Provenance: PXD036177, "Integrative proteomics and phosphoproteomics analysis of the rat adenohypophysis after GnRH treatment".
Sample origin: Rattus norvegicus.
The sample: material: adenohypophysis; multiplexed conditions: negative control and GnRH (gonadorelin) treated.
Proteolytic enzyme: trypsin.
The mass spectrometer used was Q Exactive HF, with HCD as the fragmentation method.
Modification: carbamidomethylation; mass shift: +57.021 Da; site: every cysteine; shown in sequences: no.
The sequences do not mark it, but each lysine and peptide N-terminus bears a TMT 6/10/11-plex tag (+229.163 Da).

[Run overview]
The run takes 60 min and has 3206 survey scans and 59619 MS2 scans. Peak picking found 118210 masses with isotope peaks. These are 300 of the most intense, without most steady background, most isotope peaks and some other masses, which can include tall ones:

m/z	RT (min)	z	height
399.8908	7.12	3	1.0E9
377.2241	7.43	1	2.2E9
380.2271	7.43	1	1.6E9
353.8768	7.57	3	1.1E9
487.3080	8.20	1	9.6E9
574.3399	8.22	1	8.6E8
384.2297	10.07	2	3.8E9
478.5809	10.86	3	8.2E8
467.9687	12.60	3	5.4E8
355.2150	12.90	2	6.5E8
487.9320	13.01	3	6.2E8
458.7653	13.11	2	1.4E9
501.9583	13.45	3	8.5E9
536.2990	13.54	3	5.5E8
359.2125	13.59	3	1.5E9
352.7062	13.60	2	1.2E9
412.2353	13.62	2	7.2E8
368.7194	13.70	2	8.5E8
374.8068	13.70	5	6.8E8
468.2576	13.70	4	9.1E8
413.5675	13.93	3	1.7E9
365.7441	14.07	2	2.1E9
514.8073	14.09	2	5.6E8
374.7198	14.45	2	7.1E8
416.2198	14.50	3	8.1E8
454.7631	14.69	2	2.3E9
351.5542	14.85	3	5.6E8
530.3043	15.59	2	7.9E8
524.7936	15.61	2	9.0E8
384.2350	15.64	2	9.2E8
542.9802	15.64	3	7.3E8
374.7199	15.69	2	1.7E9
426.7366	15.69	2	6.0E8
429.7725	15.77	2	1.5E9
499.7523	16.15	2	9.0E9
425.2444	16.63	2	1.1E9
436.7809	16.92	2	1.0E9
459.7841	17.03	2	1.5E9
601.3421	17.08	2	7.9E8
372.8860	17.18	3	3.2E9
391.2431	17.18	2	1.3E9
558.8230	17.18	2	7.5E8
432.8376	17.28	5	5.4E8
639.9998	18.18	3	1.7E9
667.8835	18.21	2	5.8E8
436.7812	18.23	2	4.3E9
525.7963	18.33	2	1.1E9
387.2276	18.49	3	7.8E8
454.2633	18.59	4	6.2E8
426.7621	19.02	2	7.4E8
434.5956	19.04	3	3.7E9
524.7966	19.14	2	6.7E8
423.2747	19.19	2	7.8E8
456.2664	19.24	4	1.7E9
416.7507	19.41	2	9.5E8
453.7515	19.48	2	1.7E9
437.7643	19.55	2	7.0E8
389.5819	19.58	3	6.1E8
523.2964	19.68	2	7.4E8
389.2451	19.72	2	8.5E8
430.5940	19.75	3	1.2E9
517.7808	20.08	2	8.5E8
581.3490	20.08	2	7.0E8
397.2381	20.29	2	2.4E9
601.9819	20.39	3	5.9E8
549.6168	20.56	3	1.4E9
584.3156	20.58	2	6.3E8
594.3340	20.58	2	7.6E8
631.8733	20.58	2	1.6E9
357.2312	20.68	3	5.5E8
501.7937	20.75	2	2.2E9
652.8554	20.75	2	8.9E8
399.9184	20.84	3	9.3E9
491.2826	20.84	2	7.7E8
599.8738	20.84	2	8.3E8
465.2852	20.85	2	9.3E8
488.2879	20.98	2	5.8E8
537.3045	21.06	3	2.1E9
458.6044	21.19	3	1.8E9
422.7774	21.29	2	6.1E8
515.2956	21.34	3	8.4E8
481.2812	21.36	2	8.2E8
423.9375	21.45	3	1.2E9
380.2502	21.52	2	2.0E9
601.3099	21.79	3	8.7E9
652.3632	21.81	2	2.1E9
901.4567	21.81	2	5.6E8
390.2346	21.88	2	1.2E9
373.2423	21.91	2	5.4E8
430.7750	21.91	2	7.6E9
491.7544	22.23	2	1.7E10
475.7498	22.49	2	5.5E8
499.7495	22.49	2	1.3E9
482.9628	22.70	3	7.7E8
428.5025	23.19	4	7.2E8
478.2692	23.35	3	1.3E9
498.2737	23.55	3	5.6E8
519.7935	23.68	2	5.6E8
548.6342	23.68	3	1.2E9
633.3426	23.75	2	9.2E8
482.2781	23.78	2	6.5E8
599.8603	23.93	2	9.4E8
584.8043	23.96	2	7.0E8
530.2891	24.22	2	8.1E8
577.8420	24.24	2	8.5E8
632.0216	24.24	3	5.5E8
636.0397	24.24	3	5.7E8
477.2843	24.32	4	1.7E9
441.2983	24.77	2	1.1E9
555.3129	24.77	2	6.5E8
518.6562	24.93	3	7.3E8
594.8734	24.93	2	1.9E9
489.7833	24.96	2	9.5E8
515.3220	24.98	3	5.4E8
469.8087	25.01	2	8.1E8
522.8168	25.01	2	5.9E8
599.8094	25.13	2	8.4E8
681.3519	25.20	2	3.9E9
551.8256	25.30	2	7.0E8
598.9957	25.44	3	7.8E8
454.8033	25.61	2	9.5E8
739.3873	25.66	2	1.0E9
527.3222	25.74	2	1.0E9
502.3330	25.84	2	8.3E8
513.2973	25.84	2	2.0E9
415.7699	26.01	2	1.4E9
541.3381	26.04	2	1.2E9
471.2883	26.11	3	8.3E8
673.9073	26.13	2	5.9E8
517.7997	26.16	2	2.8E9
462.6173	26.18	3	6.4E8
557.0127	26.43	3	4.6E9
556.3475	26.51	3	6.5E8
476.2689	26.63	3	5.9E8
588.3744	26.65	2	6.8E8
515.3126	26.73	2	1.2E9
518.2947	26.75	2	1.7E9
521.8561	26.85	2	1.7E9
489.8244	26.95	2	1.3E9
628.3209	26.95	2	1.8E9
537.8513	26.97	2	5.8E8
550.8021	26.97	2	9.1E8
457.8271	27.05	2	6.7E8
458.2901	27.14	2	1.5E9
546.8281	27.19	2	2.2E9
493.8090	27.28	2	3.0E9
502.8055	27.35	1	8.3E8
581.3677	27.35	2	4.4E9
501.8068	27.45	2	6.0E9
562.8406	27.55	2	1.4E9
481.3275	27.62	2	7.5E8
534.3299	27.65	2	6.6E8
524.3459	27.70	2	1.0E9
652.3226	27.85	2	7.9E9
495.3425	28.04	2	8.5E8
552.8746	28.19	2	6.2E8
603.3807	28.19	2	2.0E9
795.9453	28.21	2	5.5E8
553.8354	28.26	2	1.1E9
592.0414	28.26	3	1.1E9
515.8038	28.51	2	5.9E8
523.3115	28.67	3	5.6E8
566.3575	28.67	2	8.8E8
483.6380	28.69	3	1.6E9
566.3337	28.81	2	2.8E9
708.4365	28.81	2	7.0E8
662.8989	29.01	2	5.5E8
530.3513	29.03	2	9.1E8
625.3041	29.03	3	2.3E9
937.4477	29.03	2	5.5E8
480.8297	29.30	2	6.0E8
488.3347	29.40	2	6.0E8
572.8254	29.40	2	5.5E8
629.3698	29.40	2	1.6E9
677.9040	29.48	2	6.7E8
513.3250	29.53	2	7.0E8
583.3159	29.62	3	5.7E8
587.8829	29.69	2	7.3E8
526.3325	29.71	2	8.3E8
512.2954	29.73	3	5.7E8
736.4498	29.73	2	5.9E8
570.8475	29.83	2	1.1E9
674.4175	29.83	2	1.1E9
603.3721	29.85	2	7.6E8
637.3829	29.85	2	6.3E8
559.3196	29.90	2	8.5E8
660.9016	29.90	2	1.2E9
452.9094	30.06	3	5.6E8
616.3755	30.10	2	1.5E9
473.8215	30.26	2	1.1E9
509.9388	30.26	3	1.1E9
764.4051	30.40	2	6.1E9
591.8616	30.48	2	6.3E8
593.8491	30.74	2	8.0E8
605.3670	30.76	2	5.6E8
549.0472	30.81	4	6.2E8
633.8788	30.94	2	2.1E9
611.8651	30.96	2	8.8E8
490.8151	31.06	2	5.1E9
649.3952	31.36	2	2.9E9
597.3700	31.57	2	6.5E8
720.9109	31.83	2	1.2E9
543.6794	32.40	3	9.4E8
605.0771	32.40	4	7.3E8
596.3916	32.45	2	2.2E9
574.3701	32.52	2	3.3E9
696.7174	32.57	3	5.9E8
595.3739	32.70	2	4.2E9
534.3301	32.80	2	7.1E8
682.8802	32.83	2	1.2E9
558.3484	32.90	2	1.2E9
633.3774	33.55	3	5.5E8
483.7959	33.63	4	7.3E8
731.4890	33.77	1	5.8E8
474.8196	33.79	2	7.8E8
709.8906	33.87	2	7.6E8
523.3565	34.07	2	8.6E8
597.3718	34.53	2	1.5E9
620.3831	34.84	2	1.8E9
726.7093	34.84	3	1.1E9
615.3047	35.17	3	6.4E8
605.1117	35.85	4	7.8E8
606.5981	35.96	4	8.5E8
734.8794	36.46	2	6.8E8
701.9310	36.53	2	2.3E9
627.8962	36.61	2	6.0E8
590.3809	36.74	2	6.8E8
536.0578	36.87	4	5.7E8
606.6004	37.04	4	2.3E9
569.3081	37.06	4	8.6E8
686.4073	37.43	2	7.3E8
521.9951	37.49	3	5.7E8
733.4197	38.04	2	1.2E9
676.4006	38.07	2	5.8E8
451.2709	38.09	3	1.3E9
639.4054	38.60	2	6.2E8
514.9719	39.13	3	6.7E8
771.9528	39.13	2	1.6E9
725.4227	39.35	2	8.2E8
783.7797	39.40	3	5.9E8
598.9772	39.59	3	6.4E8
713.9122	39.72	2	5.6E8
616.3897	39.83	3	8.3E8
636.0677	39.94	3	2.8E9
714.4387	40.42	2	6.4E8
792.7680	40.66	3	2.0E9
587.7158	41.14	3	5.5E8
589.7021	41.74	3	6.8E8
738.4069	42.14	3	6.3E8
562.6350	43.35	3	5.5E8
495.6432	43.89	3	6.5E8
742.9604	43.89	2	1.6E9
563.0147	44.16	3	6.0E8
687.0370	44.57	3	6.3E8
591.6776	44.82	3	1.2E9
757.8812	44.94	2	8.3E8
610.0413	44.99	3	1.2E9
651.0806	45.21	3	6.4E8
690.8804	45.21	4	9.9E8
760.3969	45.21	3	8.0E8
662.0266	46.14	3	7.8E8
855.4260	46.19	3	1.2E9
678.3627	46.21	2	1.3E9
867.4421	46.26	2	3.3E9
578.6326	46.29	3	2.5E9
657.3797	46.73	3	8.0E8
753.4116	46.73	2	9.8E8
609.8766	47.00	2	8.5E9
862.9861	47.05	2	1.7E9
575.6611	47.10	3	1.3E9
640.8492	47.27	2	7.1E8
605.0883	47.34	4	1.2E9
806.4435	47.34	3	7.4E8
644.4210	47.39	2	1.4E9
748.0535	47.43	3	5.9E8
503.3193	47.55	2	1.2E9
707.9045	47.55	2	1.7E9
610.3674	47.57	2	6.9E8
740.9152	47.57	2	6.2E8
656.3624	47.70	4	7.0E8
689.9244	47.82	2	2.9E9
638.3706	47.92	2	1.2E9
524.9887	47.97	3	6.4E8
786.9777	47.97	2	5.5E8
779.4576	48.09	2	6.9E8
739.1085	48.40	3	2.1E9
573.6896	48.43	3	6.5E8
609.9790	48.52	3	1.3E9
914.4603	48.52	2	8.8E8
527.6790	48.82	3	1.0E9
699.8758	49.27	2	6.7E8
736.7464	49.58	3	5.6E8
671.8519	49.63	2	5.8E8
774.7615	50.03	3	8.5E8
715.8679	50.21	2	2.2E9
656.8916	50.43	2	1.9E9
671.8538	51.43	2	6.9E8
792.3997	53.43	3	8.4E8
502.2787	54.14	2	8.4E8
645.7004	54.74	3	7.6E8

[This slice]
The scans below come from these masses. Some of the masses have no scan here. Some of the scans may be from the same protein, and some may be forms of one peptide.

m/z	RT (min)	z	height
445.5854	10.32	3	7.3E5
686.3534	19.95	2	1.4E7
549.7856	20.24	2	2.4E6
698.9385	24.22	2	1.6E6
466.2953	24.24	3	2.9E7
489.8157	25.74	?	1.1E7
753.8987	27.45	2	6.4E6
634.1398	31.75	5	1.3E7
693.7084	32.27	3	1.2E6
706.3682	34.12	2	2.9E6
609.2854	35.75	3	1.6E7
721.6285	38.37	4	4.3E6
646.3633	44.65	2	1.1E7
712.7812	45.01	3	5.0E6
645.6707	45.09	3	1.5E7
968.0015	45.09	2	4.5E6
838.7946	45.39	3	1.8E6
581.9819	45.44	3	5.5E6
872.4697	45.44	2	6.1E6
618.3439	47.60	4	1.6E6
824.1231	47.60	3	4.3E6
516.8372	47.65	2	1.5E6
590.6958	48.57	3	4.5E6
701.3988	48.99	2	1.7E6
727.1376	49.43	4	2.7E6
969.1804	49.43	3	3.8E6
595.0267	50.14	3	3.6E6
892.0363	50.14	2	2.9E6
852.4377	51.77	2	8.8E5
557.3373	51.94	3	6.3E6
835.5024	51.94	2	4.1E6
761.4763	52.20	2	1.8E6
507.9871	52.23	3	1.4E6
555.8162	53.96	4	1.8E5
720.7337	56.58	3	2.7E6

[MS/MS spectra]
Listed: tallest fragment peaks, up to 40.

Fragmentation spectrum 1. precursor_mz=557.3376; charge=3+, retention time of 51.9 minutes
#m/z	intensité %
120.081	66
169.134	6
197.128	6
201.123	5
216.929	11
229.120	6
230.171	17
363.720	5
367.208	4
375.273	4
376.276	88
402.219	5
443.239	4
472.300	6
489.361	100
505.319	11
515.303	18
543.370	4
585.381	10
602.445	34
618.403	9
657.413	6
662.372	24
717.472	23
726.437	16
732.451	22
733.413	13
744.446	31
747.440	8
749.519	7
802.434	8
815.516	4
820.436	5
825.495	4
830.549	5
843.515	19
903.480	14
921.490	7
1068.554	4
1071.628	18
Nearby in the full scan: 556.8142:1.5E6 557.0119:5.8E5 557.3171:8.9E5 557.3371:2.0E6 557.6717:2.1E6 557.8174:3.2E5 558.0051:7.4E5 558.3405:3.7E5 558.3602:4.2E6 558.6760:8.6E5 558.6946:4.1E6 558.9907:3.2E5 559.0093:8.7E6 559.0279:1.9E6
ID: GDLFASTFLIK, probability 0.99
From: Ankyrin repeat and FYVE domain containing 1 (Ankfy1, A0A8I5Y6Q8)
Assignments: {"F immonium": 120.081, "internal-DL-CO": 201.123, "internal-DL": 229.120, "intact tag": 230.171, "y_1": 376.276, "b_2": 402.219, "y_2": 489.361, "b_3": 515.303, "y_3": 602.445, "b_4": 662.372, "b_5": 733.413, "y_4": 749.519, "b_6-H2O": 802.434, "b_6": 820.436, "b_7-H2O": 903.480, "b_7": 921.490, "b_8": 1068.554}

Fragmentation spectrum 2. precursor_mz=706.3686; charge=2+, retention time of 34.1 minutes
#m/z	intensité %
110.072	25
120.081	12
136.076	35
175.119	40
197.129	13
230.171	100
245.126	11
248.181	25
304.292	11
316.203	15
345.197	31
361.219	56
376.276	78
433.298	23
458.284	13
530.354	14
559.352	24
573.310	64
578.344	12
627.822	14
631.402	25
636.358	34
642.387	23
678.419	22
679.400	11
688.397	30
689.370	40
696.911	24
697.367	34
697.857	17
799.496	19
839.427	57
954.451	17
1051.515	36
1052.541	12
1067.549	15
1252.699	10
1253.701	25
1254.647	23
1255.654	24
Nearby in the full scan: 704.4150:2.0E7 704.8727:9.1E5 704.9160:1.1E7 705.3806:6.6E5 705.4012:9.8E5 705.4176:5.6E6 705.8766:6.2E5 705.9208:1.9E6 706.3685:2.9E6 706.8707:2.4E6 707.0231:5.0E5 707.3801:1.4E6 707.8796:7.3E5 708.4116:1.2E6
ID: DIN(deam)SLYDVSR, probability 0.99
From: 1-phosphatidylinositol 4,5-bisphosphate phosphodiesterase gamma-2 (Plcg2, P24135)
Assignments: {"Y immonium": 136.076, "y_1": 175.119, "intact tag": 230.171, "y_2-NH3": 245.126, "b_1": 345.197, "y_3": 361.219, "b_2": 458.284, "b_3": 573.310, "prec-H2O^2+": 697.367, "prec-NH3^2+": 697.857, "y_7": 839.427, "y_8": 954.451, "b_7": 1051.515}

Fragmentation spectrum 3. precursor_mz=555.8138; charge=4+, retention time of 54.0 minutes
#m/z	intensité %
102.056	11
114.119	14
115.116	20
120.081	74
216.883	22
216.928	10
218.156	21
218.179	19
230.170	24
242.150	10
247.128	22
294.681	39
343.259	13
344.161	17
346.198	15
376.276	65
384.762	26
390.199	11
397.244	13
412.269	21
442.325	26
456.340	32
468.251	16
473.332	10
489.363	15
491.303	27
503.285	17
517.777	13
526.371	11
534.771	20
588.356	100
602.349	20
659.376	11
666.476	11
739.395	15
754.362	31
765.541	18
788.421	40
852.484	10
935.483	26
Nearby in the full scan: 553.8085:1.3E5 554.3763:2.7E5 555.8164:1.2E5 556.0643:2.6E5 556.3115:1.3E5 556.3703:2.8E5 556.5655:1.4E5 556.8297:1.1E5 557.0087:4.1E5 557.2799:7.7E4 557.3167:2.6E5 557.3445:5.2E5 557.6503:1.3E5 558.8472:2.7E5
ID: CLVGEFVSDALLVPDK, probability 0.99
From: Amyloid-beta precursor protein (App, P08592)
Assignments: {"E immonium": 102.056, "F immonium": 120.081, "intact tag": 230.170, "y_3^2+": 294.681, "y_1": 376.276, "b_1": 390.199, "y_2": 491.303, "b_2": 503.285, "y_3": 588.356, "b_3": 602.349, "b_4": 659.376, "b_5": 788.421, "b_6": 935.483}

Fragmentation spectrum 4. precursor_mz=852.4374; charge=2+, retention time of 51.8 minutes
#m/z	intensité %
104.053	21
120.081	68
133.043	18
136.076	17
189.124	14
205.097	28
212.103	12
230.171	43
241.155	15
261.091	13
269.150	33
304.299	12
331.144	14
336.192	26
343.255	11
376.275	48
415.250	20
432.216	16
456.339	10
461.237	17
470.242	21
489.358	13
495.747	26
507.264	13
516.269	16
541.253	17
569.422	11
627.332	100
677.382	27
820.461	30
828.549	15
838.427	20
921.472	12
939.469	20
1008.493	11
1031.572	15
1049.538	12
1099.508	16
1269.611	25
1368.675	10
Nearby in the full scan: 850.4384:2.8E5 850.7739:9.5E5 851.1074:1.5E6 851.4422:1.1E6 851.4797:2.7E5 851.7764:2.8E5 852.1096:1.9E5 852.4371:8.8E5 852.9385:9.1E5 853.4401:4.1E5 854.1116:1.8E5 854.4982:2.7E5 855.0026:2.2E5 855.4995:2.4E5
ID: ANPDPNTCLGVFGL, probability 0.99
From: Transformer 2 alpha (Tra2a, A0A8J8Y9E0)
Assignments: {"F immonium": 120.081, "C(cam) immonium": 133.043, "y_2": 189.124, "intact tag": 230.171, "internal-CLG": 331.144, "y_3": 336.192, "b_2": 415.250, "b_4": 627.332, "b_6": 838.427, "b_7-H2O": 921.472, "b_7": 939.469, "b_8": 1099.508, "b_10": 1269.611, "b_11": 1368.675}

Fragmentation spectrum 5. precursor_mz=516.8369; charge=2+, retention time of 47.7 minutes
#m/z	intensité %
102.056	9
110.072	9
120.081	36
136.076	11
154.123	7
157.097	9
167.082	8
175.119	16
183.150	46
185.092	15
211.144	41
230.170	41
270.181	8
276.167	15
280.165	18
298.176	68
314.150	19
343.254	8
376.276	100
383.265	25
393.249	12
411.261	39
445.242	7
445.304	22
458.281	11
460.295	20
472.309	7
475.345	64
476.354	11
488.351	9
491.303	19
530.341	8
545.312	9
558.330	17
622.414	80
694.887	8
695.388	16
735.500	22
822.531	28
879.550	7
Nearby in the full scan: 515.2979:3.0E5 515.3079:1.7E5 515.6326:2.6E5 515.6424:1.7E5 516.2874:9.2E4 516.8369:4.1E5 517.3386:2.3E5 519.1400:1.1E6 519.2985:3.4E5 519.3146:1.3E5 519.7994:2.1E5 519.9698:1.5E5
ID: none found

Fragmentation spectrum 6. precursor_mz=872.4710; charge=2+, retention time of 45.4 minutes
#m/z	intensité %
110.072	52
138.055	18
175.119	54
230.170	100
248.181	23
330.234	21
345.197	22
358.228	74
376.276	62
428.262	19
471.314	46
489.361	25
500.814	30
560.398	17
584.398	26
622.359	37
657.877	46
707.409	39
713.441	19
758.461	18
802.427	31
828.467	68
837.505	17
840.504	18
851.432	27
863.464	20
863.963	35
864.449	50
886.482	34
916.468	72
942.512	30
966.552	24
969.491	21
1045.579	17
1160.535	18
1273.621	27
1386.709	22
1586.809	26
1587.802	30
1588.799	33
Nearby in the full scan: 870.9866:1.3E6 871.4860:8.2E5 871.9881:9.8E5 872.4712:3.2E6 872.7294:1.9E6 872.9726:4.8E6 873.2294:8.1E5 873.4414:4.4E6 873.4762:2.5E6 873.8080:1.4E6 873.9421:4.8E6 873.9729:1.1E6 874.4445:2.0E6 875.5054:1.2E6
ID: QIIEDNPLGSLCR, probability 0.99
From: 1-phosphatidylinositol 4,5-bisphosphate phosphodiesterase gamma-2 (Plcg2, P24135)
Assignments: {"y_1": 175.119, "intact tag": 230.170, "a_1": 330.234, "b_1": 358.228, "b_2": 471.314, "b_3": 584.398, "b_4": 713.441, "y_7": 802.427, "b_5": 828.467, "prec-H2O^2+": 863.464, "prec-NH3^2+": 863.963, "y_8": 916.468, "b_6": 942.512, "y_10": 1160.535, "y_11": 1273.621, "y_12": 1386.709}

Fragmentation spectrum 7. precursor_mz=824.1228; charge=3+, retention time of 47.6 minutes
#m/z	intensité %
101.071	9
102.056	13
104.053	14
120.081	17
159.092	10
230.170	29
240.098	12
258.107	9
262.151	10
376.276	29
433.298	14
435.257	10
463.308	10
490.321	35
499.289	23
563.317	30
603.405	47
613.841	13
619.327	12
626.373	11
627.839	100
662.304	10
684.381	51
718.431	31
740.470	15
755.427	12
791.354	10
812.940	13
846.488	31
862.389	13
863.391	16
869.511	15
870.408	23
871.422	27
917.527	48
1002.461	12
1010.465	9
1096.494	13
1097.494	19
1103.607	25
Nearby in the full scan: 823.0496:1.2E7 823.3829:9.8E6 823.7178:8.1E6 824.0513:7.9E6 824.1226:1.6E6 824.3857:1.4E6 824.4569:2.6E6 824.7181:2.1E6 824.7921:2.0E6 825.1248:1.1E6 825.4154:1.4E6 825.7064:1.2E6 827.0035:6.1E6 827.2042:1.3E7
ID: FLLHEQQELWAQDLNK, probability 0.99
From: 1-phosphatidylinositol 4,5-bisphosphate phosphodiesterase gamma-2 (Plcg2, P24135)
Assignments: {"Q immonium": 101.071, "E immonium": 102.056, "F immonium": 120.081, "W immonium": 159.092, "intact tag": 230.170, "internal-EQ-H2O": 240.098, "internal-EQ": 258.107, "y_1": 376.276, "b_5^2+": 435.257, "b_2": 490.321, "b_6^2+": 499.289, "b_7^2+": 563.317, "b_3": 603.405, "b_8-NH3^2+": 619.327, "b_8^2+": 627.839, "b_9^2+": 684.381, "y_4": 718.431, "b_4": 740.470, "b_11^2+": 812.940, "y_5": 846.488, "b_5": 869.511, "y_6": 917.527, "y_7": 1103.607}

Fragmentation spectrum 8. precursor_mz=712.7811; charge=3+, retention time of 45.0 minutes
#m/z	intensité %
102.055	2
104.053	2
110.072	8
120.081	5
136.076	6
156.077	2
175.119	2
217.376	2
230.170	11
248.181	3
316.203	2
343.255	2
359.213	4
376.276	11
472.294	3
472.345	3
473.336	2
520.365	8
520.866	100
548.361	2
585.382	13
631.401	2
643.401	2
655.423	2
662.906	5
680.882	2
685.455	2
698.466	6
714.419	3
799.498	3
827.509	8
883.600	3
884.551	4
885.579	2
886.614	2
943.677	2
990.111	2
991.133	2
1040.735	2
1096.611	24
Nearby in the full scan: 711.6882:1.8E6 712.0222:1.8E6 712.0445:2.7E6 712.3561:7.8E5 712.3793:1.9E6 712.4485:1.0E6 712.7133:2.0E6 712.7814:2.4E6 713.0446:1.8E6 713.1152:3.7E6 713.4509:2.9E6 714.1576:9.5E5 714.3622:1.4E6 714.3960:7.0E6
ID: ELILEGPDPPLKK, probability 0.99
From: tRNA pseudouridine(55) synthase (Pus10, A0A0G2K0U8)
Assignments: {"E immonium": 102.055, "intact tag": 230.170, "b_1": 359.213, "y_1": 376.276, "b_2": 472.294, "y_4^2+": 472.345, "y_5^2+": 520.866, "b_3": 585.382, "y_8^2+": 655.423, "b_4": 698.466, "b_5": 827.509, "y_4": 943.677, "y_5": 1040.735, "b_8": 1096.611}

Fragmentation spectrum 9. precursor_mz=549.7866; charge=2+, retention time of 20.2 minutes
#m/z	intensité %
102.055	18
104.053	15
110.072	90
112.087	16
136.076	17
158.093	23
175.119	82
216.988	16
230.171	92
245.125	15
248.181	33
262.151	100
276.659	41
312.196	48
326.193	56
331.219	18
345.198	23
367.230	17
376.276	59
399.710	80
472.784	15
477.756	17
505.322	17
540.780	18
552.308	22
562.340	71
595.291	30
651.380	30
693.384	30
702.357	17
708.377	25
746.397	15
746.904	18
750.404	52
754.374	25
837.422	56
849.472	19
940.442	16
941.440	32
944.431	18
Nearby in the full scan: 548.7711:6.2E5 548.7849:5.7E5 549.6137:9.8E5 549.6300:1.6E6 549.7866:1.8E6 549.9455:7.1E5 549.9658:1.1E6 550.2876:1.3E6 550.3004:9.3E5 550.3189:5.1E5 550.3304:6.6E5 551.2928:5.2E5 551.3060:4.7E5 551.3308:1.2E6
ID: DYSLESR, probability 0.98
From: Tetratricopeptide repeat protein 39B (Ttc39b, D3ZC96)
Assignments: {"E immonium": 102.055, "R-NH3 immonium": 112.087, "Y immonium": 136.076, "y_1-NH3": 158.093, "y_1": 175.119, "intact tag": 230.171, "y_2-NH3": 245.125, "y_2": 262.151, "b_1": 345.198, "prec-H2O^2+": 540.780, "b_3": 595.291, "b_4": 708.377, "y_6": 754.374, "b_5": 837.422}

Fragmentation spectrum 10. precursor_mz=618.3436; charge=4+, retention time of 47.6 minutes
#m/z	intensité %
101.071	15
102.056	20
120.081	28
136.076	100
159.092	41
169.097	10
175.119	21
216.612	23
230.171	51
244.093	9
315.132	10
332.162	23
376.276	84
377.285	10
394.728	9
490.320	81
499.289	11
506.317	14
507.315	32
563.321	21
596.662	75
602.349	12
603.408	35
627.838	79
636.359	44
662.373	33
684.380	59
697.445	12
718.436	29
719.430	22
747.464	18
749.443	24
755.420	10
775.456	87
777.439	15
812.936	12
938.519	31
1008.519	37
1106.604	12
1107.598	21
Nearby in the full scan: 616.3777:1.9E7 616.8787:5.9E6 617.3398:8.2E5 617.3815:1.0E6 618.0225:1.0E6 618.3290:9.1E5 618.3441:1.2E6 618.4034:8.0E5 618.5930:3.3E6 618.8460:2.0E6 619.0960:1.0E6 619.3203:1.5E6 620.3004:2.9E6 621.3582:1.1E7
The same neutral mass as scan 7, in a different charge state and at about the same time. Shared peaks include scan 7's b_3, b_6^2+, b_7^2+, b_8^2+, b_9^2+, b_11^2+, y_1 and y_4.
ID: FLLHEQQELWAQDLNK, probability 0.99
From: 1-phosphatidylinositol 4,5-bisphosphate phosphodiesterase gamma-2 (Plcg2, P24135)
Assignments: {"Q immonium": 101.071, "E immonium": 102.056, "F immonium": 120.081, "W immonium": 159.092, "intact tag": 230.171, "internal-AQD": 315.132, "y_1": 376.276, "b_2": 490.320, "b_6^2+": 499.289, "b_7^2+": 563.321, "b_3": 603.408, "b_8^2+": 627.838, "b_9^2+": 684.380, "y_4": 718.436, "b_11^2+": 812.936}

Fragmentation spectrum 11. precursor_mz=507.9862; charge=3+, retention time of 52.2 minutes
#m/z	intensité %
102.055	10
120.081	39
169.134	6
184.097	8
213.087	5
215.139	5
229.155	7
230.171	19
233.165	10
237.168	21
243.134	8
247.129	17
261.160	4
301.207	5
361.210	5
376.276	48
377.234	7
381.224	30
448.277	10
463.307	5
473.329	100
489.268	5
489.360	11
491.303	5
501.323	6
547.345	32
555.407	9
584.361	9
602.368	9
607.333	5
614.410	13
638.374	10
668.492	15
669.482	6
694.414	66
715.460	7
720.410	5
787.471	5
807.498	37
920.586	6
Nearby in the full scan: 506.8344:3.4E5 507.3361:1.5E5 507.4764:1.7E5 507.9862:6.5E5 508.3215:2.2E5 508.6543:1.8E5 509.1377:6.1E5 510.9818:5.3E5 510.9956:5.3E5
ID: AFVFILEPK, probability 0.99
From: 1-phosphatidylinositol 4,5-bisphosphate phosphodiesterase gamma-2 (Plcg2, P24135)
Assignments: {"E immonium": 102.055, "F immonium": 120.081, "internal-LE-CO": 215.139, "intact tag": 230.171, "internal-FI-CO": 233.165, "y_2^2+": 237.168, "internal-LE": 243.134, "internal-FI": 261.160, "b_1": 301.207, "y_1": 376.276, "b_2": 448.277, "y_2": 473.329, "b_3": 547.345, "y_3-H2O": 584.361, "y_3": 602.368, "b_4": 694.414, "y_4": 715.460, "b_5": 807.498, "b_6": 920.586}

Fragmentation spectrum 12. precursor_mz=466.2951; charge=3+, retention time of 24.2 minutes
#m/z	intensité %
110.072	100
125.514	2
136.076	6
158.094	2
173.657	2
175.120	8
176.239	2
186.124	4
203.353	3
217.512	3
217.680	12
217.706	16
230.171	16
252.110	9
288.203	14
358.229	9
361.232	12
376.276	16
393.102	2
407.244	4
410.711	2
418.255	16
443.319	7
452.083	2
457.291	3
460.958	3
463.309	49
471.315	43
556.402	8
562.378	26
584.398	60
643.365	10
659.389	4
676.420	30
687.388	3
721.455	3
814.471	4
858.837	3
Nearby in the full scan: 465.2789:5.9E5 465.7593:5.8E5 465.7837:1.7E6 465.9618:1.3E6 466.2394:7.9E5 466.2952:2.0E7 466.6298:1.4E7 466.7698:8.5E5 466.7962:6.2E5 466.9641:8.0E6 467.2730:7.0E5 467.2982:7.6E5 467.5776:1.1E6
ID: GALIHNVSK, probability 0.99
From: 1-phosphatidylinositol 4,5-bisphosphate phosphodiesterase gamma-2 (Plcg2, P24135)
Assignments: {"H immonium": 110.072, "intact tag": 230.171, "internal-HN": 252.110, "b_2": 358.229, "b_5^2+": 361.232, "y_1": 376.276, "y_5^2+": 407.244, "b_6^2+": 418.255, "a_3": 443.319, "y_2": 463.309, "b_3": 471.315, "a_4": 556.402, "y_3": 562.378, "b_4": 584.398, "y_4-NH3": 659.389, "y_4": 676.420, "b_5": 721.455}

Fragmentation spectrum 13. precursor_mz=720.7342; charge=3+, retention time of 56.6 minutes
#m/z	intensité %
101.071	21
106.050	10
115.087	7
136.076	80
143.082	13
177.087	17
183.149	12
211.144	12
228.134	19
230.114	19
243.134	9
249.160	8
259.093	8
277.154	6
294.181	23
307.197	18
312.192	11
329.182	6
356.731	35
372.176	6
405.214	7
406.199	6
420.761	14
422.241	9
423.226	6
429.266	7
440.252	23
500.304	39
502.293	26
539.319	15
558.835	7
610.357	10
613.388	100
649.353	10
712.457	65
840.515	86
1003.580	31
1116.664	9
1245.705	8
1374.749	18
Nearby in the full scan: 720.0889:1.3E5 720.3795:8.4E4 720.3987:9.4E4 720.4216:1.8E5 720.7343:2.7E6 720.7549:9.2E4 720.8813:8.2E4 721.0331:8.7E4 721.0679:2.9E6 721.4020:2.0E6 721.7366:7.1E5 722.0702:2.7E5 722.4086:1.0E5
ID: AQALVQYLEEPLTQVAAS, probability 0.99
From: Ragulator complex protein LAMTOR2 (Lamtor2, A6J687)
Assignments: {"Q immonium": 101.071, "y_1": 106.050, "internal-AA-CO": 115.087, "Y immonium": 136.076, "internal-AA": 143.082, "y_2": 177.087, "internal-PL-CO": 183.149, "internal-PL": 211.144, "internal-VQ": 228.134, "y_3-H2O": 230.114, "internal-LE": 243.134, "internal-YL-CO": 249.160, "internal-EE": 259.093, "internal-YL": 277.154, "internal-PLT-H2O": 294.181, "internal-PLT": 312.192, "y_4-H2O": 329.182, "internal-LEE": 372.176, "internal-QYL": 405.214, "internal-YLE": 406.199, "b_2": 429.266, "internal-PLTQ": 440.252, "b_3": 500.304, "internal-PLTQV": 539.319, "internal-PLTQVA": 610.357, "b_4": 613.388, "b_5": 712.457, "b_6": 840.515, "b_7": 1003.580, "b_8": 1116.664, "b_9": 1245.705, "b_10": 1374.749}

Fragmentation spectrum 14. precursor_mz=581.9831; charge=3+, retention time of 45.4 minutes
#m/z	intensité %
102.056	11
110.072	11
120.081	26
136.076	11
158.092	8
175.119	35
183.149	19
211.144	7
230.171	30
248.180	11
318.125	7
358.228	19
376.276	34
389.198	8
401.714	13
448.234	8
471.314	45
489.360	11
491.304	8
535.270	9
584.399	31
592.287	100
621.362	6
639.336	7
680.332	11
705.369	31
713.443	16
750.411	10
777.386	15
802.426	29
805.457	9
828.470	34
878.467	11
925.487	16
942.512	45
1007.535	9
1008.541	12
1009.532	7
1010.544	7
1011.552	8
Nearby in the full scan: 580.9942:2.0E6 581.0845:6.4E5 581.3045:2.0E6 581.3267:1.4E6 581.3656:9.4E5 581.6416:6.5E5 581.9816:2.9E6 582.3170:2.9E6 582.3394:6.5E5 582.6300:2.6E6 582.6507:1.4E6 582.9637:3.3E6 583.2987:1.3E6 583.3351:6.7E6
The same neutral mass as scan 6, in a different charge state and at about the same time. Shared peaks include scan 6's b_1, b_2, b_3, b_4, b_5, b_6, y_1 and y_7.
ID: QIIEDNPLGSLCR, probability 0.99
From: 1-phosphatidylinositol 4,5-bisphosphate phosphodiesterase gamma-2 (Plcg2, P24135)
Assignments: {"E immonium": 102.056, "y_1-NH3": 158.092, "y_1": 175.119, "internal-PL-CO": 183.149, "internal-PL": 211.144, "intact tag": 230.171, "y_2-NH3": 318.125, "b_1": 358.228, "y_7^2+": 401.714, "y_3": 448.234, "b_2": 471.314, "y_4": 535.270, "b_3": 584.399, "y_5": 592.287, "y_6": 705.369, "b_4": 713.443, "y_7": 802.426, "b_5": 828.470, "b_6-NH3": 925.487, "b_6": 942.512}

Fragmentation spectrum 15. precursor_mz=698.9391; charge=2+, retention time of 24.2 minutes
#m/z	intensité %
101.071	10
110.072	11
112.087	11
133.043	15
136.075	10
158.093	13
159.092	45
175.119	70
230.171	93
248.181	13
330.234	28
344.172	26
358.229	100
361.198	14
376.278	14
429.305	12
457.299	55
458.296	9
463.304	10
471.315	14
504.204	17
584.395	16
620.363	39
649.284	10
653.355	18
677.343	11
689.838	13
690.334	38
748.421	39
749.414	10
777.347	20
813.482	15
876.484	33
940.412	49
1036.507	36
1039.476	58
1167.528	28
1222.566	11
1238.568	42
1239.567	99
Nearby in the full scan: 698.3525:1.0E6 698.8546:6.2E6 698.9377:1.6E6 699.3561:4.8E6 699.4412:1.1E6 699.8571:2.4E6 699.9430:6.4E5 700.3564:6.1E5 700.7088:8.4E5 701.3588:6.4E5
Same neutral mass as scan 12, at another charge and at about the same time. Shared peaks include that scan's b_2, b_3, b_4, y_1 and y_2.
ID: GALIHNVSK, probability 0.99
From: 1-phosphatidylinositol 4,5-bisphosphate phosphodiesterase gamma-2 (Plcg2, P24135)
Assignments: {"H immonium": 110.072, "intact tag": 230.171, "a_2": 330.234, "b_2": 358.229, "y_1": 376.278, "y_2": 463.304, "b_3": 471.315, "b_4": 584.395, "y_5": 813.482}

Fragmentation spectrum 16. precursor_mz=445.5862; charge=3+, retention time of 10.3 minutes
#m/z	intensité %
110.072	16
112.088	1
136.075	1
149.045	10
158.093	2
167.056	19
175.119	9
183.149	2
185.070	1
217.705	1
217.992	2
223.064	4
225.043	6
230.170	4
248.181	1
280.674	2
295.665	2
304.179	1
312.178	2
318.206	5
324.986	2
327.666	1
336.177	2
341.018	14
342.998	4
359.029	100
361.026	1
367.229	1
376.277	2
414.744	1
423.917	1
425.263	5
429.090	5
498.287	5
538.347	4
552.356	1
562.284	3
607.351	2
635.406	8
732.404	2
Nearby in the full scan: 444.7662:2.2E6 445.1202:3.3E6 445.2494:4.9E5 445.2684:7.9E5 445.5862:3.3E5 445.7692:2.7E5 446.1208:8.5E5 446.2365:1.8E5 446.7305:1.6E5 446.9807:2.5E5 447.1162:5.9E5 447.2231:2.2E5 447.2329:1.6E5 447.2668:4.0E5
ID: M(ox)ANHPLLHR as its M+1 isotope, probability 0.99
From: SWI/SNF-related matrix-associated actin-dependent regulator of chromatin subfamily A containing DEAD/H box 1 (Smarcad1, D3Z9Z9)
Assignments: {"H immonium": 110.072, "R-NH3 immonium": 112.088, "y_1-NH3": 158.093, "y_1": 175.119, "intact tag": 230.170, "y_2": 312.178, "y_5^2+": 318.206, "prec-CH4SO^3+": 423.917, "y_3": 425.263, "b_3-CH4SO": 498.287, "y_4": 538.347, "b_3": 562.284, "y_5": 635.406, "b_5-CH4SO": 732.404}

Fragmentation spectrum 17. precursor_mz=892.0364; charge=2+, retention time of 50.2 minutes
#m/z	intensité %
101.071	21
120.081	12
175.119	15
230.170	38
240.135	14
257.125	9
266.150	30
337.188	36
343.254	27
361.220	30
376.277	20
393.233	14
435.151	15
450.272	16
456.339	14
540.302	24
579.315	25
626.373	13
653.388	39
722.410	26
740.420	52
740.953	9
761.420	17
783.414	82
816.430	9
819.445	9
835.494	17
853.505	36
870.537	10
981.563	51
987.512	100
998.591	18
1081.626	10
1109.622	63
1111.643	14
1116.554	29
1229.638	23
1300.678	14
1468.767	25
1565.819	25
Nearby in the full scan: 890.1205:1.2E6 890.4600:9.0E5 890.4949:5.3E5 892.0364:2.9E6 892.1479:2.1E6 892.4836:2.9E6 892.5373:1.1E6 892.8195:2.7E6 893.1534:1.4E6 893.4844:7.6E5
ID: LESIATTLVSYK, probability 0.90
From: Ankyrin repeat and FYVE domain containing 1 (Ankfy1, A0A8I5Y6Q8)
Assignments: {"intact tag": 230.170, "b_1": 343.254, "y_1": 376.277, "y_3": 626.373, "y_8": 1111.643}

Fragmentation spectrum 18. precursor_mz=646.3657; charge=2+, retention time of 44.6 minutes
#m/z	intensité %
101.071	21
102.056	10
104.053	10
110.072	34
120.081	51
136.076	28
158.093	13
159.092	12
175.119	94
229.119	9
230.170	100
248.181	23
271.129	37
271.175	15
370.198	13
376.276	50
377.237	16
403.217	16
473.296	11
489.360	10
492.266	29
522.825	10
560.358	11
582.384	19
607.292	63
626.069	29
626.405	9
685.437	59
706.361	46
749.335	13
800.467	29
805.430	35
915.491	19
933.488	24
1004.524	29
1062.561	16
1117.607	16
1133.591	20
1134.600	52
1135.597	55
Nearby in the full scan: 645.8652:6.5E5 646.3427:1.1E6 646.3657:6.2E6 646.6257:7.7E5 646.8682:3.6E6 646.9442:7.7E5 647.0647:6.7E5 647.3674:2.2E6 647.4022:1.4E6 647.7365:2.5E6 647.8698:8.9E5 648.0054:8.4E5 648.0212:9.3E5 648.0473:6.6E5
ID: FDDVVQAIR, probability 0.99
From: 1-phosphatidylinositol 4,5-bisphosphate phosphodiesterase gamma-2 (Plcg2, P24135)
Assignments: {"Q immonium": 101.071, "F immonium": 120.081, "y_1-NH3": 158.093, "y_1": 175.119, "intact tag": 230.170, "y_2-NH3": 271.175, "b_1": 377.237, "b_2": 492.266, "b_3": 607.292, "y_6": 685.437, "b_4": 706.361, "y_7": 800.467, "b_5": 805.430, "y_8": 915.491, "b_6": 933.488, "b_7": 1004.524, "b_8": 1117.607}

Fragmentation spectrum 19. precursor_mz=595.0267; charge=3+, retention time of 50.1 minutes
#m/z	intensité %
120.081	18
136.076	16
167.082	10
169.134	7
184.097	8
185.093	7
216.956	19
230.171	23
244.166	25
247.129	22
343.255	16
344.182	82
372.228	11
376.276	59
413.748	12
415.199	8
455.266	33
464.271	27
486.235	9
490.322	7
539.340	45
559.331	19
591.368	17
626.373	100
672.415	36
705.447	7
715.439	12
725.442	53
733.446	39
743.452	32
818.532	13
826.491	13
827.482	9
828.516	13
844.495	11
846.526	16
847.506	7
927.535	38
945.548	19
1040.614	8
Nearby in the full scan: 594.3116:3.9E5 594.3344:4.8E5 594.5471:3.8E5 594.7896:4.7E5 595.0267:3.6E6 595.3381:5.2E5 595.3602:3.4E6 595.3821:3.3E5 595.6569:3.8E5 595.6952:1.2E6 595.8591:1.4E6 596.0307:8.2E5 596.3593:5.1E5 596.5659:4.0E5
Same neutral mass as scan 17, at another charge and at about the same time. Shared peaks include scan 17's b_1, y_1 and y_3.
ID: LESIATTLVSYK, probability 0.99
From: Ankyrin repeat and FYVE domain containing 1 (Ankfy1, A0A8I5Y6Q8)
Assignments: {"Y immonium": 136.076, "intact tag": 230.171, "b_1": 343.255, "y_1": 376.276, "y_2": 539.340, "b_3": 559.331, "y_3": 626.373, "b_4": 672.415, "y_4": 725.442, "b_5": 743.452, "b_6-H2O": 826.491, "b_6": 844.495, "b_7-H2O": 927.535, "b_7": 945.548, "y_7": 1040.614}

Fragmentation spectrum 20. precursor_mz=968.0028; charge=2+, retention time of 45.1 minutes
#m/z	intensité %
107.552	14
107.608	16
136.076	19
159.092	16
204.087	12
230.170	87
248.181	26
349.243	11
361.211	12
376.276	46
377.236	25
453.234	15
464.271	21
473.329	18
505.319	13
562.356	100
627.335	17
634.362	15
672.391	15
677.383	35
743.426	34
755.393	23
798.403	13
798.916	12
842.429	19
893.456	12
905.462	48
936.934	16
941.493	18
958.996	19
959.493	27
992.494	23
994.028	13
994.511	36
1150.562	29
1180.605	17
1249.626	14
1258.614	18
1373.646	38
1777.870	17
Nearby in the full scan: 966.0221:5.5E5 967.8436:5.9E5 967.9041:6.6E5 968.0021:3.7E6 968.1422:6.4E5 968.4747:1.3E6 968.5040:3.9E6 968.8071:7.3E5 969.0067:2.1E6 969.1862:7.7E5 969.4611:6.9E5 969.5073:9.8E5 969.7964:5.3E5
ID: FSYQSVTTDDWK, probability 0.99
From: Leukotriene A-4 hydrolase (Lta4h, P30349)
Assignments: {"Y immonium": 136.076, "W immonium": 159.092, "intact tag": 230.170, "a_1": 349.243, "y_1": 376.276, "b_1": 377.236, "b_2": 464.271, "y_2": 562.356, "b_3": 627.335, "y_3": 677.383, "b_4": 755.393, "b_5": 842.429, "y_5": 893.456, "b_6": 941.493, "prec-H2O^2+": 958.996, "prec-NH3^2+": 959.493, "y_6": 994.511, "y_8": 1180.605, "b_9": 1258.614, "b_10": 1373.646}

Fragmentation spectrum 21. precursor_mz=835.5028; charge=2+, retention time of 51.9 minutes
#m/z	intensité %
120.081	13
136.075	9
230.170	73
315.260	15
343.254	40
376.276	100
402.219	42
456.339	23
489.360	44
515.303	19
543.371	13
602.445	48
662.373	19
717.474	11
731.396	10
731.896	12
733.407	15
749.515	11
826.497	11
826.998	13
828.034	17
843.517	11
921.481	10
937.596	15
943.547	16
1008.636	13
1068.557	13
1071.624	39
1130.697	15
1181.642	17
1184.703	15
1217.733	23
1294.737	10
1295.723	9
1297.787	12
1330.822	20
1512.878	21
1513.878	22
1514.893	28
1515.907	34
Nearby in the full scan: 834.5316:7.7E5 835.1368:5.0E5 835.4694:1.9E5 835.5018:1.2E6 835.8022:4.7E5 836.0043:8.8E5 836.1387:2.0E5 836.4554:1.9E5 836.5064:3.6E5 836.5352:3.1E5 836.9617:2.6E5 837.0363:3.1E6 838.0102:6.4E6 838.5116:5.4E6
The same neutral mass as scan 1, at another charge and at about the same time. The peaks in common include scan 1's b_4, b_5, b_7, b_8, y_1, y_2, y_3 and y_4.
ID: GDLFASTFLIK, probability 0.99
From: Ankyrin repeat and FYVE domain containing 1 (Ankfy1, A0A8I5Y6Q8)
Assignments: {"F immonium": 120.081, "intact tag": 230.170, "y_1": 376.276, "b_2": 402.219, "y_2": 489.360, "b_3": 515.303, "y_3": 602.445, "b_4": 662.373, "b_5": 733.407, "y_4": 749.515, "prec-H2O^2+": 826.497, "prec-H2O^2+ 13C": 826.998, "b_7": 921.481, "y_6": 937.596, "y_7": 1008.636, "b_8": 1068.557, "b_9": 1181.642, "b_10": 1294.737}

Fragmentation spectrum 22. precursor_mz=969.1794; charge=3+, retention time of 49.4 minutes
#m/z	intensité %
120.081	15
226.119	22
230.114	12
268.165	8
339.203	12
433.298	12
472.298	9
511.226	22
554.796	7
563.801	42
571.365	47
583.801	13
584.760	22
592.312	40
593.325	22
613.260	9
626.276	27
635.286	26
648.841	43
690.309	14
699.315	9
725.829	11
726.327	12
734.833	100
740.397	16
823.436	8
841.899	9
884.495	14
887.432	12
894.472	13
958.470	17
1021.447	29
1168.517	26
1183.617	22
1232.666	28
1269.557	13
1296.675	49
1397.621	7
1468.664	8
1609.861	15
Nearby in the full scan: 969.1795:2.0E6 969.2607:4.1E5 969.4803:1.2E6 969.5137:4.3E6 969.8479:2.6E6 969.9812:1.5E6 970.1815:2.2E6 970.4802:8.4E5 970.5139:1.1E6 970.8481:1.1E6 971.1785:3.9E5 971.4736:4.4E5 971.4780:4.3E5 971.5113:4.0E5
ID: LEVPTDGNAGLLAEPQIAM(ox)FCGK, probability 0.99
From: Amyloid-beta precursor protein (App, P08592)
Assignments: {"F immonium": 120.081, "internal-PQI": 339.203, "y_2": 433.298, "b_2": 472.298, "b_3": 571.365, "y_3": 593.325, "y_9^2+": 648.841, "y_4": 740.397, "y_5-CH4SO": 823.436, "b_6": 884.495, "y_5": 887.432, "y_6-CH4SO": 894.472, "y_6": 958.470, "b_10": 1183.617, "y_9-CH4SO": 1232.666, "b_14": 1609.861}

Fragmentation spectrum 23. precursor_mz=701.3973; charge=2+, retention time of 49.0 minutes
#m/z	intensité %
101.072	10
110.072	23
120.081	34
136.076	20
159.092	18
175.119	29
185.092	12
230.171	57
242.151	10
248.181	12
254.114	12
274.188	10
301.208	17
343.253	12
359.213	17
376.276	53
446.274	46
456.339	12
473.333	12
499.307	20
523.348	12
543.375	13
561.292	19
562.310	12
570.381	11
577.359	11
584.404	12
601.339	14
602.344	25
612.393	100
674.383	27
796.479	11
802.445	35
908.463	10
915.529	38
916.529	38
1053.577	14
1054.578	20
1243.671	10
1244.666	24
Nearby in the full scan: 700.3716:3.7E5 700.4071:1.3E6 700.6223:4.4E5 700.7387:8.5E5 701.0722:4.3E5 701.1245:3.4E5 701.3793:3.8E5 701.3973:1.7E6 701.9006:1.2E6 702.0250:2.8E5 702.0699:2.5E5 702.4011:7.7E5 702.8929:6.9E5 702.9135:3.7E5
ID: ELEFMFK, probability 0.90
From: C-type lectin domain family 2 member L (Clec2l, Q0ZCA7)
Assignments: {"F immonium": 120.081, "intact tag": 230.171, "b_1": 359.213, "y_1": 376.276, "y_2": 523.348, "b_3": 601.339}
Apparently also in the isolation window: APTLPSSTSILQLDGLTR, charge 3, m/z 700.40; its peaks: y_1 175.119, y_4 446.274, b_3 499.307, b_4 612.393, y_6 674.383, b_6 796.479, y_7 802.445, y_8 915.529

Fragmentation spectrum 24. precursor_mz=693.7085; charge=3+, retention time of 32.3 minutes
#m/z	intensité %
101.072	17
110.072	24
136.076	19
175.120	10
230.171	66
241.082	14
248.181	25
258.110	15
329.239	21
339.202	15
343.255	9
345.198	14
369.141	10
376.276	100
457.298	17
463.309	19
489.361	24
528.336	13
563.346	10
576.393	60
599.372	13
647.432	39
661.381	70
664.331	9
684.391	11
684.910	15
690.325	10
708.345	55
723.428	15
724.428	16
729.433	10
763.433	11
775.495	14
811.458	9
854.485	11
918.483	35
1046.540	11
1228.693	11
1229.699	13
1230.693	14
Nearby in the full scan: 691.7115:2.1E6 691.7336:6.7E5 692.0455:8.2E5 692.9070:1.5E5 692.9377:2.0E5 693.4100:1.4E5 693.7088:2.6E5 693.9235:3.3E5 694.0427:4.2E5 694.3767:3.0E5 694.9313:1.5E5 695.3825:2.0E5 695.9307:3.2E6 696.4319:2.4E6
ID: M(ox)TETPIQEEQASIK, probability 0.99
From: RAN binding protein 10 (Ranbp10, D3Z7Z5)
Assignments: {"Q immonium": 101.072, "intact tag": 230.171, "internal-PIQ": 339.202, "y_1": 376.276, "y_2": 489.361, "y_3": 576.393, "y_4": 647.432, "b_4": 708.345, "y_5": 775.495, "b_6-CH4SO": 854.485, "b_6": 918.483, "b_7": 1046.540}

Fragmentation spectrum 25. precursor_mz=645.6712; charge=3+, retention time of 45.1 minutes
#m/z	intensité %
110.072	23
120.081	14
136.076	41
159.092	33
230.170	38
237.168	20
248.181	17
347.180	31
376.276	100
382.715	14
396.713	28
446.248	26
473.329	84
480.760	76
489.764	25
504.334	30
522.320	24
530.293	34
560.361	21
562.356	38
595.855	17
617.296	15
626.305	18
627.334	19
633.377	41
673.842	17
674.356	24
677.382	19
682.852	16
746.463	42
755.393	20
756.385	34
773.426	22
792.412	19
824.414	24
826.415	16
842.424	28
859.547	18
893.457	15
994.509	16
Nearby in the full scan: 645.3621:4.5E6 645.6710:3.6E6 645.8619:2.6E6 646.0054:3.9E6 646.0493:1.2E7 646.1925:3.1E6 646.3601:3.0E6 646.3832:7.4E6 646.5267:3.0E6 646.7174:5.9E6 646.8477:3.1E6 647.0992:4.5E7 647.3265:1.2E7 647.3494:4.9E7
Same neutral mass as scan 20, in a different charge state and at about the same time. The peaks in common include that scan's b_3, b_4, b_5, y_1, y_2, y_3, y_5 and y_6.
ID: FSYQSVTTDDWK, probability 0.99
From: Leukotriene A-4 hydrolase (Lta4h, P30349)
Assignments: {"F immonium": 120.081, "Y immonium": 136.076, "W immonium": 159.092, "intact tag": 230.170, "y_1": 376.276, "y_2": 562.356, "b_3": 627.334, "y_3": 677.382, "b_4": 755.393, "y_4": 792.412, "b_5-H2O": 824.414, "b_5": 842.424, "y_5": 893.457, "y_6": 994.509}

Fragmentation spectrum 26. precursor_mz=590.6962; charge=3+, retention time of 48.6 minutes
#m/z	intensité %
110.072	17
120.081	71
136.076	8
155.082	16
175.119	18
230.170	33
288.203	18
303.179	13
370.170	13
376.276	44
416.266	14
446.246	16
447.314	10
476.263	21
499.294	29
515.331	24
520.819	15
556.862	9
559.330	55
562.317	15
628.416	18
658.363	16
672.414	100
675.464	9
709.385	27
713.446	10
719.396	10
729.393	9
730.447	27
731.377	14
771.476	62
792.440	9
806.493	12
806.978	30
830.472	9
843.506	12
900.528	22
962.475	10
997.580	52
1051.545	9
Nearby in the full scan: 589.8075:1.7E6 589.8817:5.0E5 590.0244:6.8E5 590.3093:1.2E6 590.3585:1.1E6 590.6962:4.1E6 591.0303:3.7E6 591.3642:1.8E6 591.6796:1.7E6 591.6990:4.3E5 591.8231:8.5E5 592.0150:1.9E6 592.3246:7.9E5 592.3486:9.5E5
ID: DALELLRPWAK, probability 0.90
From: Tetratricopeptide repeat protein 39B (Ttc39b, D3ZC96)
Assignments: {"intact tag": 230.170, "y_1": 376.276, "y_2": 447.314, "b_7^2+": 520.819, "y_7^2+": 556.862, "b_4": 658.363, "y_10^2+": 713.446, "y_4": 730.447}

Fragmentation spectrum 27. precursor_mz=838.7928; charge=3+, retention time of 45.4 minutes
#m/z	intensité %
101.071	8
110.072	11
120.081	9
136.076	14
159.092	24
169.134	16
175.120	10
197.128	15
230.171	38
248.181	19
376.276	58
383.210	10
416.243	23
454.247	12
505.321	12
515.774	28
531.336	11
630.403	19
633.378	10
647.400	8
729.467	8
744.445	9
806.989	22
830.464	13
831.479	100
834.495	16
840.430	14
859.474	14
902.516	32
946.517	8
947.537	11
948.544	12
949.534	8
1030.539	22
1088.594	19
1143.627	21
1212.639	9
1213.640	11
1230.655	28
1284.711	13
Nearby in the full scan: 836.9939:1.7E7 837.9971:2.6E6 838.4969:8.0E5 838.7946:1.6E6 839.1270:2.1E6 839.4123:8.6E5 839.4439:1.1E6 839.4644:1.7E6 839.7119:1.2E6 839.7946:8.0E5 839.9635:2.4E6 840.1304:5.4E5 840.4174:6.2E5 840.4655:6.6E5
ID: TTVVNDNGLSPVWAPTQEK, probability 0.99
From: 1-phosphatidylinositol 4,5-bisphosphate phosphodiesterase gamma-2 (Plcg2, P24135)
Assignments: {"Q immonium": 101.071, "W immonium": 159.092, "internal-PV-CO": 169.134, "internal-PV": 197.128, "intact tag": 230.171, "y_1": 376.276, "internal-PVW": 383.210, "y_5^2+": 416.243, "internal-PVWA": 454.247, "y_2": 505.321, "b_3": 531.336, "b_4": 630.403, "y_3": 633.378, "b_5": 744.445, "y_5": 831.479, "b_6": 859.474, "y_6": 902.516, "b_8": 1030.539, "y_7": 1088.594, "b_9": 1143.627, "b_10-H2O": 1212.639, "b_10-H2O 13C": 1213.640, "b_10": 1230.655, "y_9": 1284.711}

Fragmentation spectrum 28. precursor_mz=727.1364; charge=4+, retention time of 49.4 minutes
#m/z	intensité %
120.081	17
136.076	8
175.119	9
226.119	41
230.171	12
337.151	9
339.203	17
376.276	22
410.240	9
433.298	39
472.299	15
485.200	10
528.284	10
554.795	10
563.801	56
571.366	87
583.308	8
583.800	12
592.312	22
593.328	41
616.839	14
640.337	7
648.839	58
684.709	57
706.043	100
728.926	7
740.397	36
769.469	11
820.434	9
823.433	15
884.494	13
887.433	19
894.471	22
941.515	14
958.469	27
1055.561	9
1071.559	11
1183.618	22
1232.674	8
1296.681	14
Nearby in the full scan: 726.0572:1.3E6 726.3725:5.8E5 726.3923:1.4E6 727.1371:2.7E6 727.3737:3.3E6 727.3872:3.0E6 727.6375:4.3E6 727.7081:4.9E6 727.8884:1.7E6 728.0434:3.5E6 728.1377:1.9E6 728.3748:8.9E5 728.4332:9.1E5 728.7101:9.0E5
Same neutral mass as scan 22, in a different charge state and at about the same time. Recurring here: scan 22's b_6, b_10, y_2, y_3, y_4, y_5, y_6 and y_9^2+.
ID: LEVPTDGNAGLLAEPQIAM(ox)FCGK, probability 0.99
From: Amyloid-beta precursor protein (App, P08592)
Assignments: {"F immonium": 120.081, "internal-PQ": 226.119, "intact tag": 230.171, "internal-PQI": 339.203, "y_1": 376.276, "internal-PQIA": 410.240, "y_2": 433.298, "b_2": 472.299, "internal-PTDGN": 485.200, "b_3": 571.366, "y_3": 593.328, "y_9-CH4SO^2+": 616.839, "y_9^2+": 648.839, "y_4": 740.397, "b_5": 769.469, "y_5-CH4SO": 823.433, "b_6": 884.494, "y_5": 887.433, "y_6-CH4SO": 894.471, "b_7": 941.515, "y_6": 958.469, "b_8": 1055.561, "y_7": 1071.559, "b_10": 1183.618, "y_9-CH4SO": 1232.674}

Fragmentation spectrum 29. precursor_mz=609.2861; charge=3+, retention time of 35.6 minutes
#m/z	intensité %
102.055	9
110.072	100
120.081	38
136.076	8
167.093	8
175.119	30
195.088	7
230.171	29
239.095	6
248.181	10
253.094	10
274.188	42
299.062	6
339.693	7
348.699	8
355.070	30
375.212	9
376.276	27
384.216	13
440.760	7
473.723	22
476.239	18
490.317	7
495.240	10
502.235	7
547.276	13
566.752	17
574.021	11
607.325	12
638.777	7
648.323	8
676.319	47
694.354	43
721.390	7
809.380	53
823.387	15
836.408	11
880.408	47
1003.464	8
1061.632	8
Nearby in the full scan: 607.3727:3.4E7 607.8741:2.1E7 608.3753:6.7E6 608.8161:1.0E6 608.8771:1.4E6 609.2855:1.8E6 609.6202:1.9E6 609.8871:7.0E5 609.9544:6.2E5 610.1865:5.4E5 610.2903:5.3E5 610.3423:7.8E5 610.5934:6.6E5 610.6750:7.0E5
ID: MDAEFGHDSGFEVR, probability 0.99
From: Amyloid-beta precursor protein (App, P08592)
Assignments: {"E immonium": 102.055, "H immonium": 110.072, "F immonium": 120.081, "internal-GH-CO": 167.093, "y_1": 175.119, "internal-GH": 195.088, "intact tag": 230.171, "internal-HD": 253.094, "y_2": 274.188, "y_8^2+": 473.723, "b_2": 476.239, "y_9^2+": 502.235, "b_3": 547.276, "b_8^2+": 566.752, "y_5": 607.325, "b_10^2+": 638.777, "a_4": 648.323, "b_4": 676.319, "y_6": 694.354, "y_7": 809.380, "b_5": 823.387, "b_6": 880.408, "y_9": 1003.464}

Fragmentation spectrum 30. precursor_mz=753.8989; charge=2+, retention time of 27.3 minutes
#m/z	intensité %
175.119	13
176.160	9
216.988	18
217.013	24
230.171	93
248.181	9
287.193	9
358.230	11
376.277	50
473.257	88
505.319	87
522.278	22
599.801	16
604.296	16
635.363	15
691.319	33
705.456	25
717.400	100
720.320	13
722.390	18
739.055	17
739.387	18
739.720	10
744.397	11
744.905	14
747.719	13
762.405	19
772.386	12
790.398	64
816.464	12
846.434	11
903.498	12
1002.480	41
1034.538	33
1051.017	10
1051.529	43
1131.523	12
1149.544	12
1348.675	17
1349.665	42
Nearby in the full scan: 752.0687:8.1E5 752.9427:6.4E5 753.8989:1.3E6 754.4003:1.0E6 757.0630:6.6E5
ID: GADMSVPDEK, probability 0.99
From: Ankyrin repeat and FYVE domain containing 1 (Ankfy1, A0A8I5Y6Q8)
Assignments: {"intact tag": 230.171, "b_1": 287.193, "b_2": 358.230, "y_1": 376.277, "b_3": 473.257, "y_2": 505.319, "b_4": 604.296, "b_5": 691.319, "y_4": 717.400, "a_6": 762.405, "b_6-H2O": 772.386, "b_6": 790.398, "y_5": 816.464, "y_6": 903.498, "b_8": 1002.480, "y_7": 1034.538, "b_9": 1131.523}

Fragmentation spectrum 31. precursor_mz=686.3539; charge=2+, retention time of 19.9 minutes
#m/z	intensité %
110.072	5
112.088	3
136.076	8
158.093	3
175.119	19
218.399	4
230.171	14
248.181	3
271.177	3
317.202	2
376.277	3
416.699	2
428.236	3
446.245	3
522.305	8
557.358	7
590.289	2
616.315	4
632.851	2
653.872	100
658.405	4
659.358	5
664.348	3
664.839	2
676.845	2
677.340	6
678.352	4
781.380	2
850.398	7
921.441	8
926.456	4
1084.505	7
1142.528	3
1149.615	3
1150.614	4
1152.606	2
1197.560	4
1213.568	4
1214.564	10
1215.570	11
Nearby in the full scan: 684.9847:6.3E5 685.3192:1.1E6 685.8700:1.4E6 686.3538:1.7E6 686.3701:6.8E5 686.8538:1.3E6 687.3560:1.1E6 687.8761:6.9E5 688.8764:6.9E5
ID: SESSTEAYIR, probability 0.99
From: 1-phosphatidylinositol 4,5-bisphosphate phosphodiesterase gamma-2 (Plcg2, P24135)
Assignments: {"R-NH3 immonium": 112.088, "Y immonium": 136.076, "y_1-NH3": 158.093, "y_1": 175.119, "intact tag": 230.171, "y_2-NH3": 271.177, "b_1": 317.202, "b_2-H2O": 428.236, "b_2": 446.245, "y_4": 522.305, "prec-H2O^2+": 677.340, "b_6": 850.398, "b_7": 921.441, "y_8": 926.456, "b_8": 1084.505}

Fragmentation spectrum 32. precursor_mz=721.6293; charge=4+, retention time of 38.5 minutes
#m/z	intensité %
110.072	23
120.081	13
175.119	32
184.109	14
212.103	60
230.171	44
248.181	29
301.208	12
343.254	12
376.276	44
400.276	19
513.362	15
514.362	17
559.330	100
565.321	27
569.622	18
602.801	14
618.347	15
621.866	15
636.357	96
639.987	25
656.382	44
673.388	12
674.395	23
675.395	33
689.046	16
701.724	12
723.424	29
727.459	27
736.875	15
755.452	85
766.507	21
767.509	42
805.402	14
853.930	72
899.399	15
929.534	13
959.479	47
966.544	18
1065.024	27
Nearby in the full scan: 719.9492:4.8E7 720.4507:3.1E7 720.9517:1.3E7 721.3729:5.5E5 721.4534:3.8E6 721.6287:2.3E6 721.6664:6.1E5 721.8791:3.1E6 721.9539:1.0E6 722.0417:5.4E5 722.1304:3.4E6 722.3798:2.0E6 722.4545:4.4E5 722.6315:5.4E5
ID: LTDPVPNPNPHESKPWYYDR, probability 0.99
From: 1-phosphatidylinositol 4,5-bisphosphate phosphodiesterase gamma-2 (Plcg2, P24135)
Assignments: {"H immonium": 110.072, "y_1": 175.119, "internal-PN-CO": 184.109, "internal-PN": 212.103, "intact tag": 230.171, "b_1": 343.254, "b_3": 559.330, "y_11^3+": 569.622, "y_13^3+": 639.987, "b_4": 656.382, "a_5": 727.459, "y_9^2+": 736.875, "b_5": 755.452, "y_10^2+": 805.402, "y_11^2+": 853.930, "y_6": 899.399, "y_13^2+": 959.479, "b_7": 966.544, "y_15^2+": 1065.024}

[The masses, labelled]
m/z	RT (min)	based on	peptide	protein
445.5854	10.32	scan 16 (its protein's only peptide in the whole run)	M(ox)ANHPLLHR as its M+1 isotope	Smarcad1 (rests on one peptide)
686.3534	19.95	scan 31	SESSTEAYIR	Plcg2
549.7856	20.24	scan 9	DYSLESR	Ttc39b
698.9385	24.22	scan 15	GALIHNVSK	Plcg2
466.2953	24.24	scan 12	GALIHNVSK	Plcg2
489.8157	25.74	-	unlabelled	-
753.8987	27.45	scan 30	GADMSVPDEK	Ankfy1
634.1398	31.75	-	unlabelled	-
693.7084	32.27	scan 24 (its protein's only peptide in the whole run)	M(ox)TETPIQEEQASIK	Ranbp10 (rests on one peptide)
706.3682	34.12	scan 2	DIN(deam)SLYDVSR	Plcg2
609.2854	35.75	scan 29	MDAEFGHDSGFEVR	App
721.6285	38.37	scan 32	LTDPVPNPNPHESKPWYYDR	Plcg2
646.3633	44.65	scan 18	FDDVVQAIR	Plcg2
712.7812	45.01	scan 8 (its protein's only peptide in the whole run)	ELILEGPDPPLKK	Pus10 (rests on one peptide)
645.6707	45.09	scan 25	FSYQSVTTDDWK	Lta4h
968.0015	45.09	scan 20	FSYQSVTTDDWK	Lta4h
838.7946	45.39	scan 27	TTVVNDNGLSPVWAPTQEK	Plcg2
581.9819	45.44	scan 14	QIIEDNPLGSLCR	Plcg2
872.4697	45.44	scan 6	QIIEDNPLGSLCR	Plcg2
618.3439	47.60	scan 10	FLLHEQQELWAQDLNK	Plcg2
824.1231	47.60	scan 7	FLLHEQQELWAQDLNK	Plcg2
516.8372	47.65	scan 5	unlabelled	-
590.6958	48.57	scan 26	DALELLRPWAK	Ttc39b
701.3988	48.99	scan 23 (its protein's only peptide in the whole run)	ELEFMFK	Clec2l (rests on one peptide)
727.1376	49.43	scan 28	LEVPTDGNAGLLAEPQIAM(ox)FCGK	App
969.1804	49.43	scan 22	LEVPTDGNAGLLAEPQIAM(ox)FCGK	App
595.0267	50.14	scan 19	LESIATTLVSYK	Ankfy1
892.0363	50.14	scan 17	LESIATTLVSYK	Ankfy1
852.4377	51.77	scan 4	ANPDPNTCLGVFGL	Tra2a
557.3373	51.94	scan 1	GDLFASTFLIK	Ankfy1
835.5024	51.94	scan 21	GDLFASTFLIK	Ankfy1
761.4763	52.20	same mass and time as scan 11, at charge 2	AFVFILEPK	Plcg2
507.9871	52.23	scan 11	AFVFILEPK	Plcg2
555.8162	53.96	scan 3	CLVGEFVSDALLVPDK	App
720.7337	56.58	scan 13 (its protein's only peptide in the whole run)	AQALVQYLEEPLTQVAAS	Lamtor2 (rests on one peptide)

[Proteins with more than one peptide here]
- Scans 1, 17, 19, 21 and 30: 3 peptides of Ankyrin repeat and FYVE domain containing 1 (Ankfy1, A0A8I5Y6Q8). These scans cover residues 278-289, 310-320 and 688-697 of its 1179 residues.
- Scans 2, 6, 7, 10, 11, 12, 14, 15, 18, 27, 31 and 32: 9 peptides of 1-phosphatidylinositol 4,5-bisphosphate phosphodiesterase gamma-2 (Plcg2, P24135). These scans cover residues 249-264, 338-347, 382-390, 631-650, 748-757, 793-801, 838-850, 871-879 and 1101-1119 of its 1265 residues.
- Scans 3, 22, 28 and 29: 3 peptides of Amyloid-beta precursor protein (App, P08592). These scans cover residues 18-40, 117-132 and 671-684 of its 770 residues.
- Scans 9 and 26: 2 peptides of Tetratricopeptide repeat protein 39B (Ttc39b, D3ZC96). These scans cover residues 88-98 and 593-599 of its 617 residues.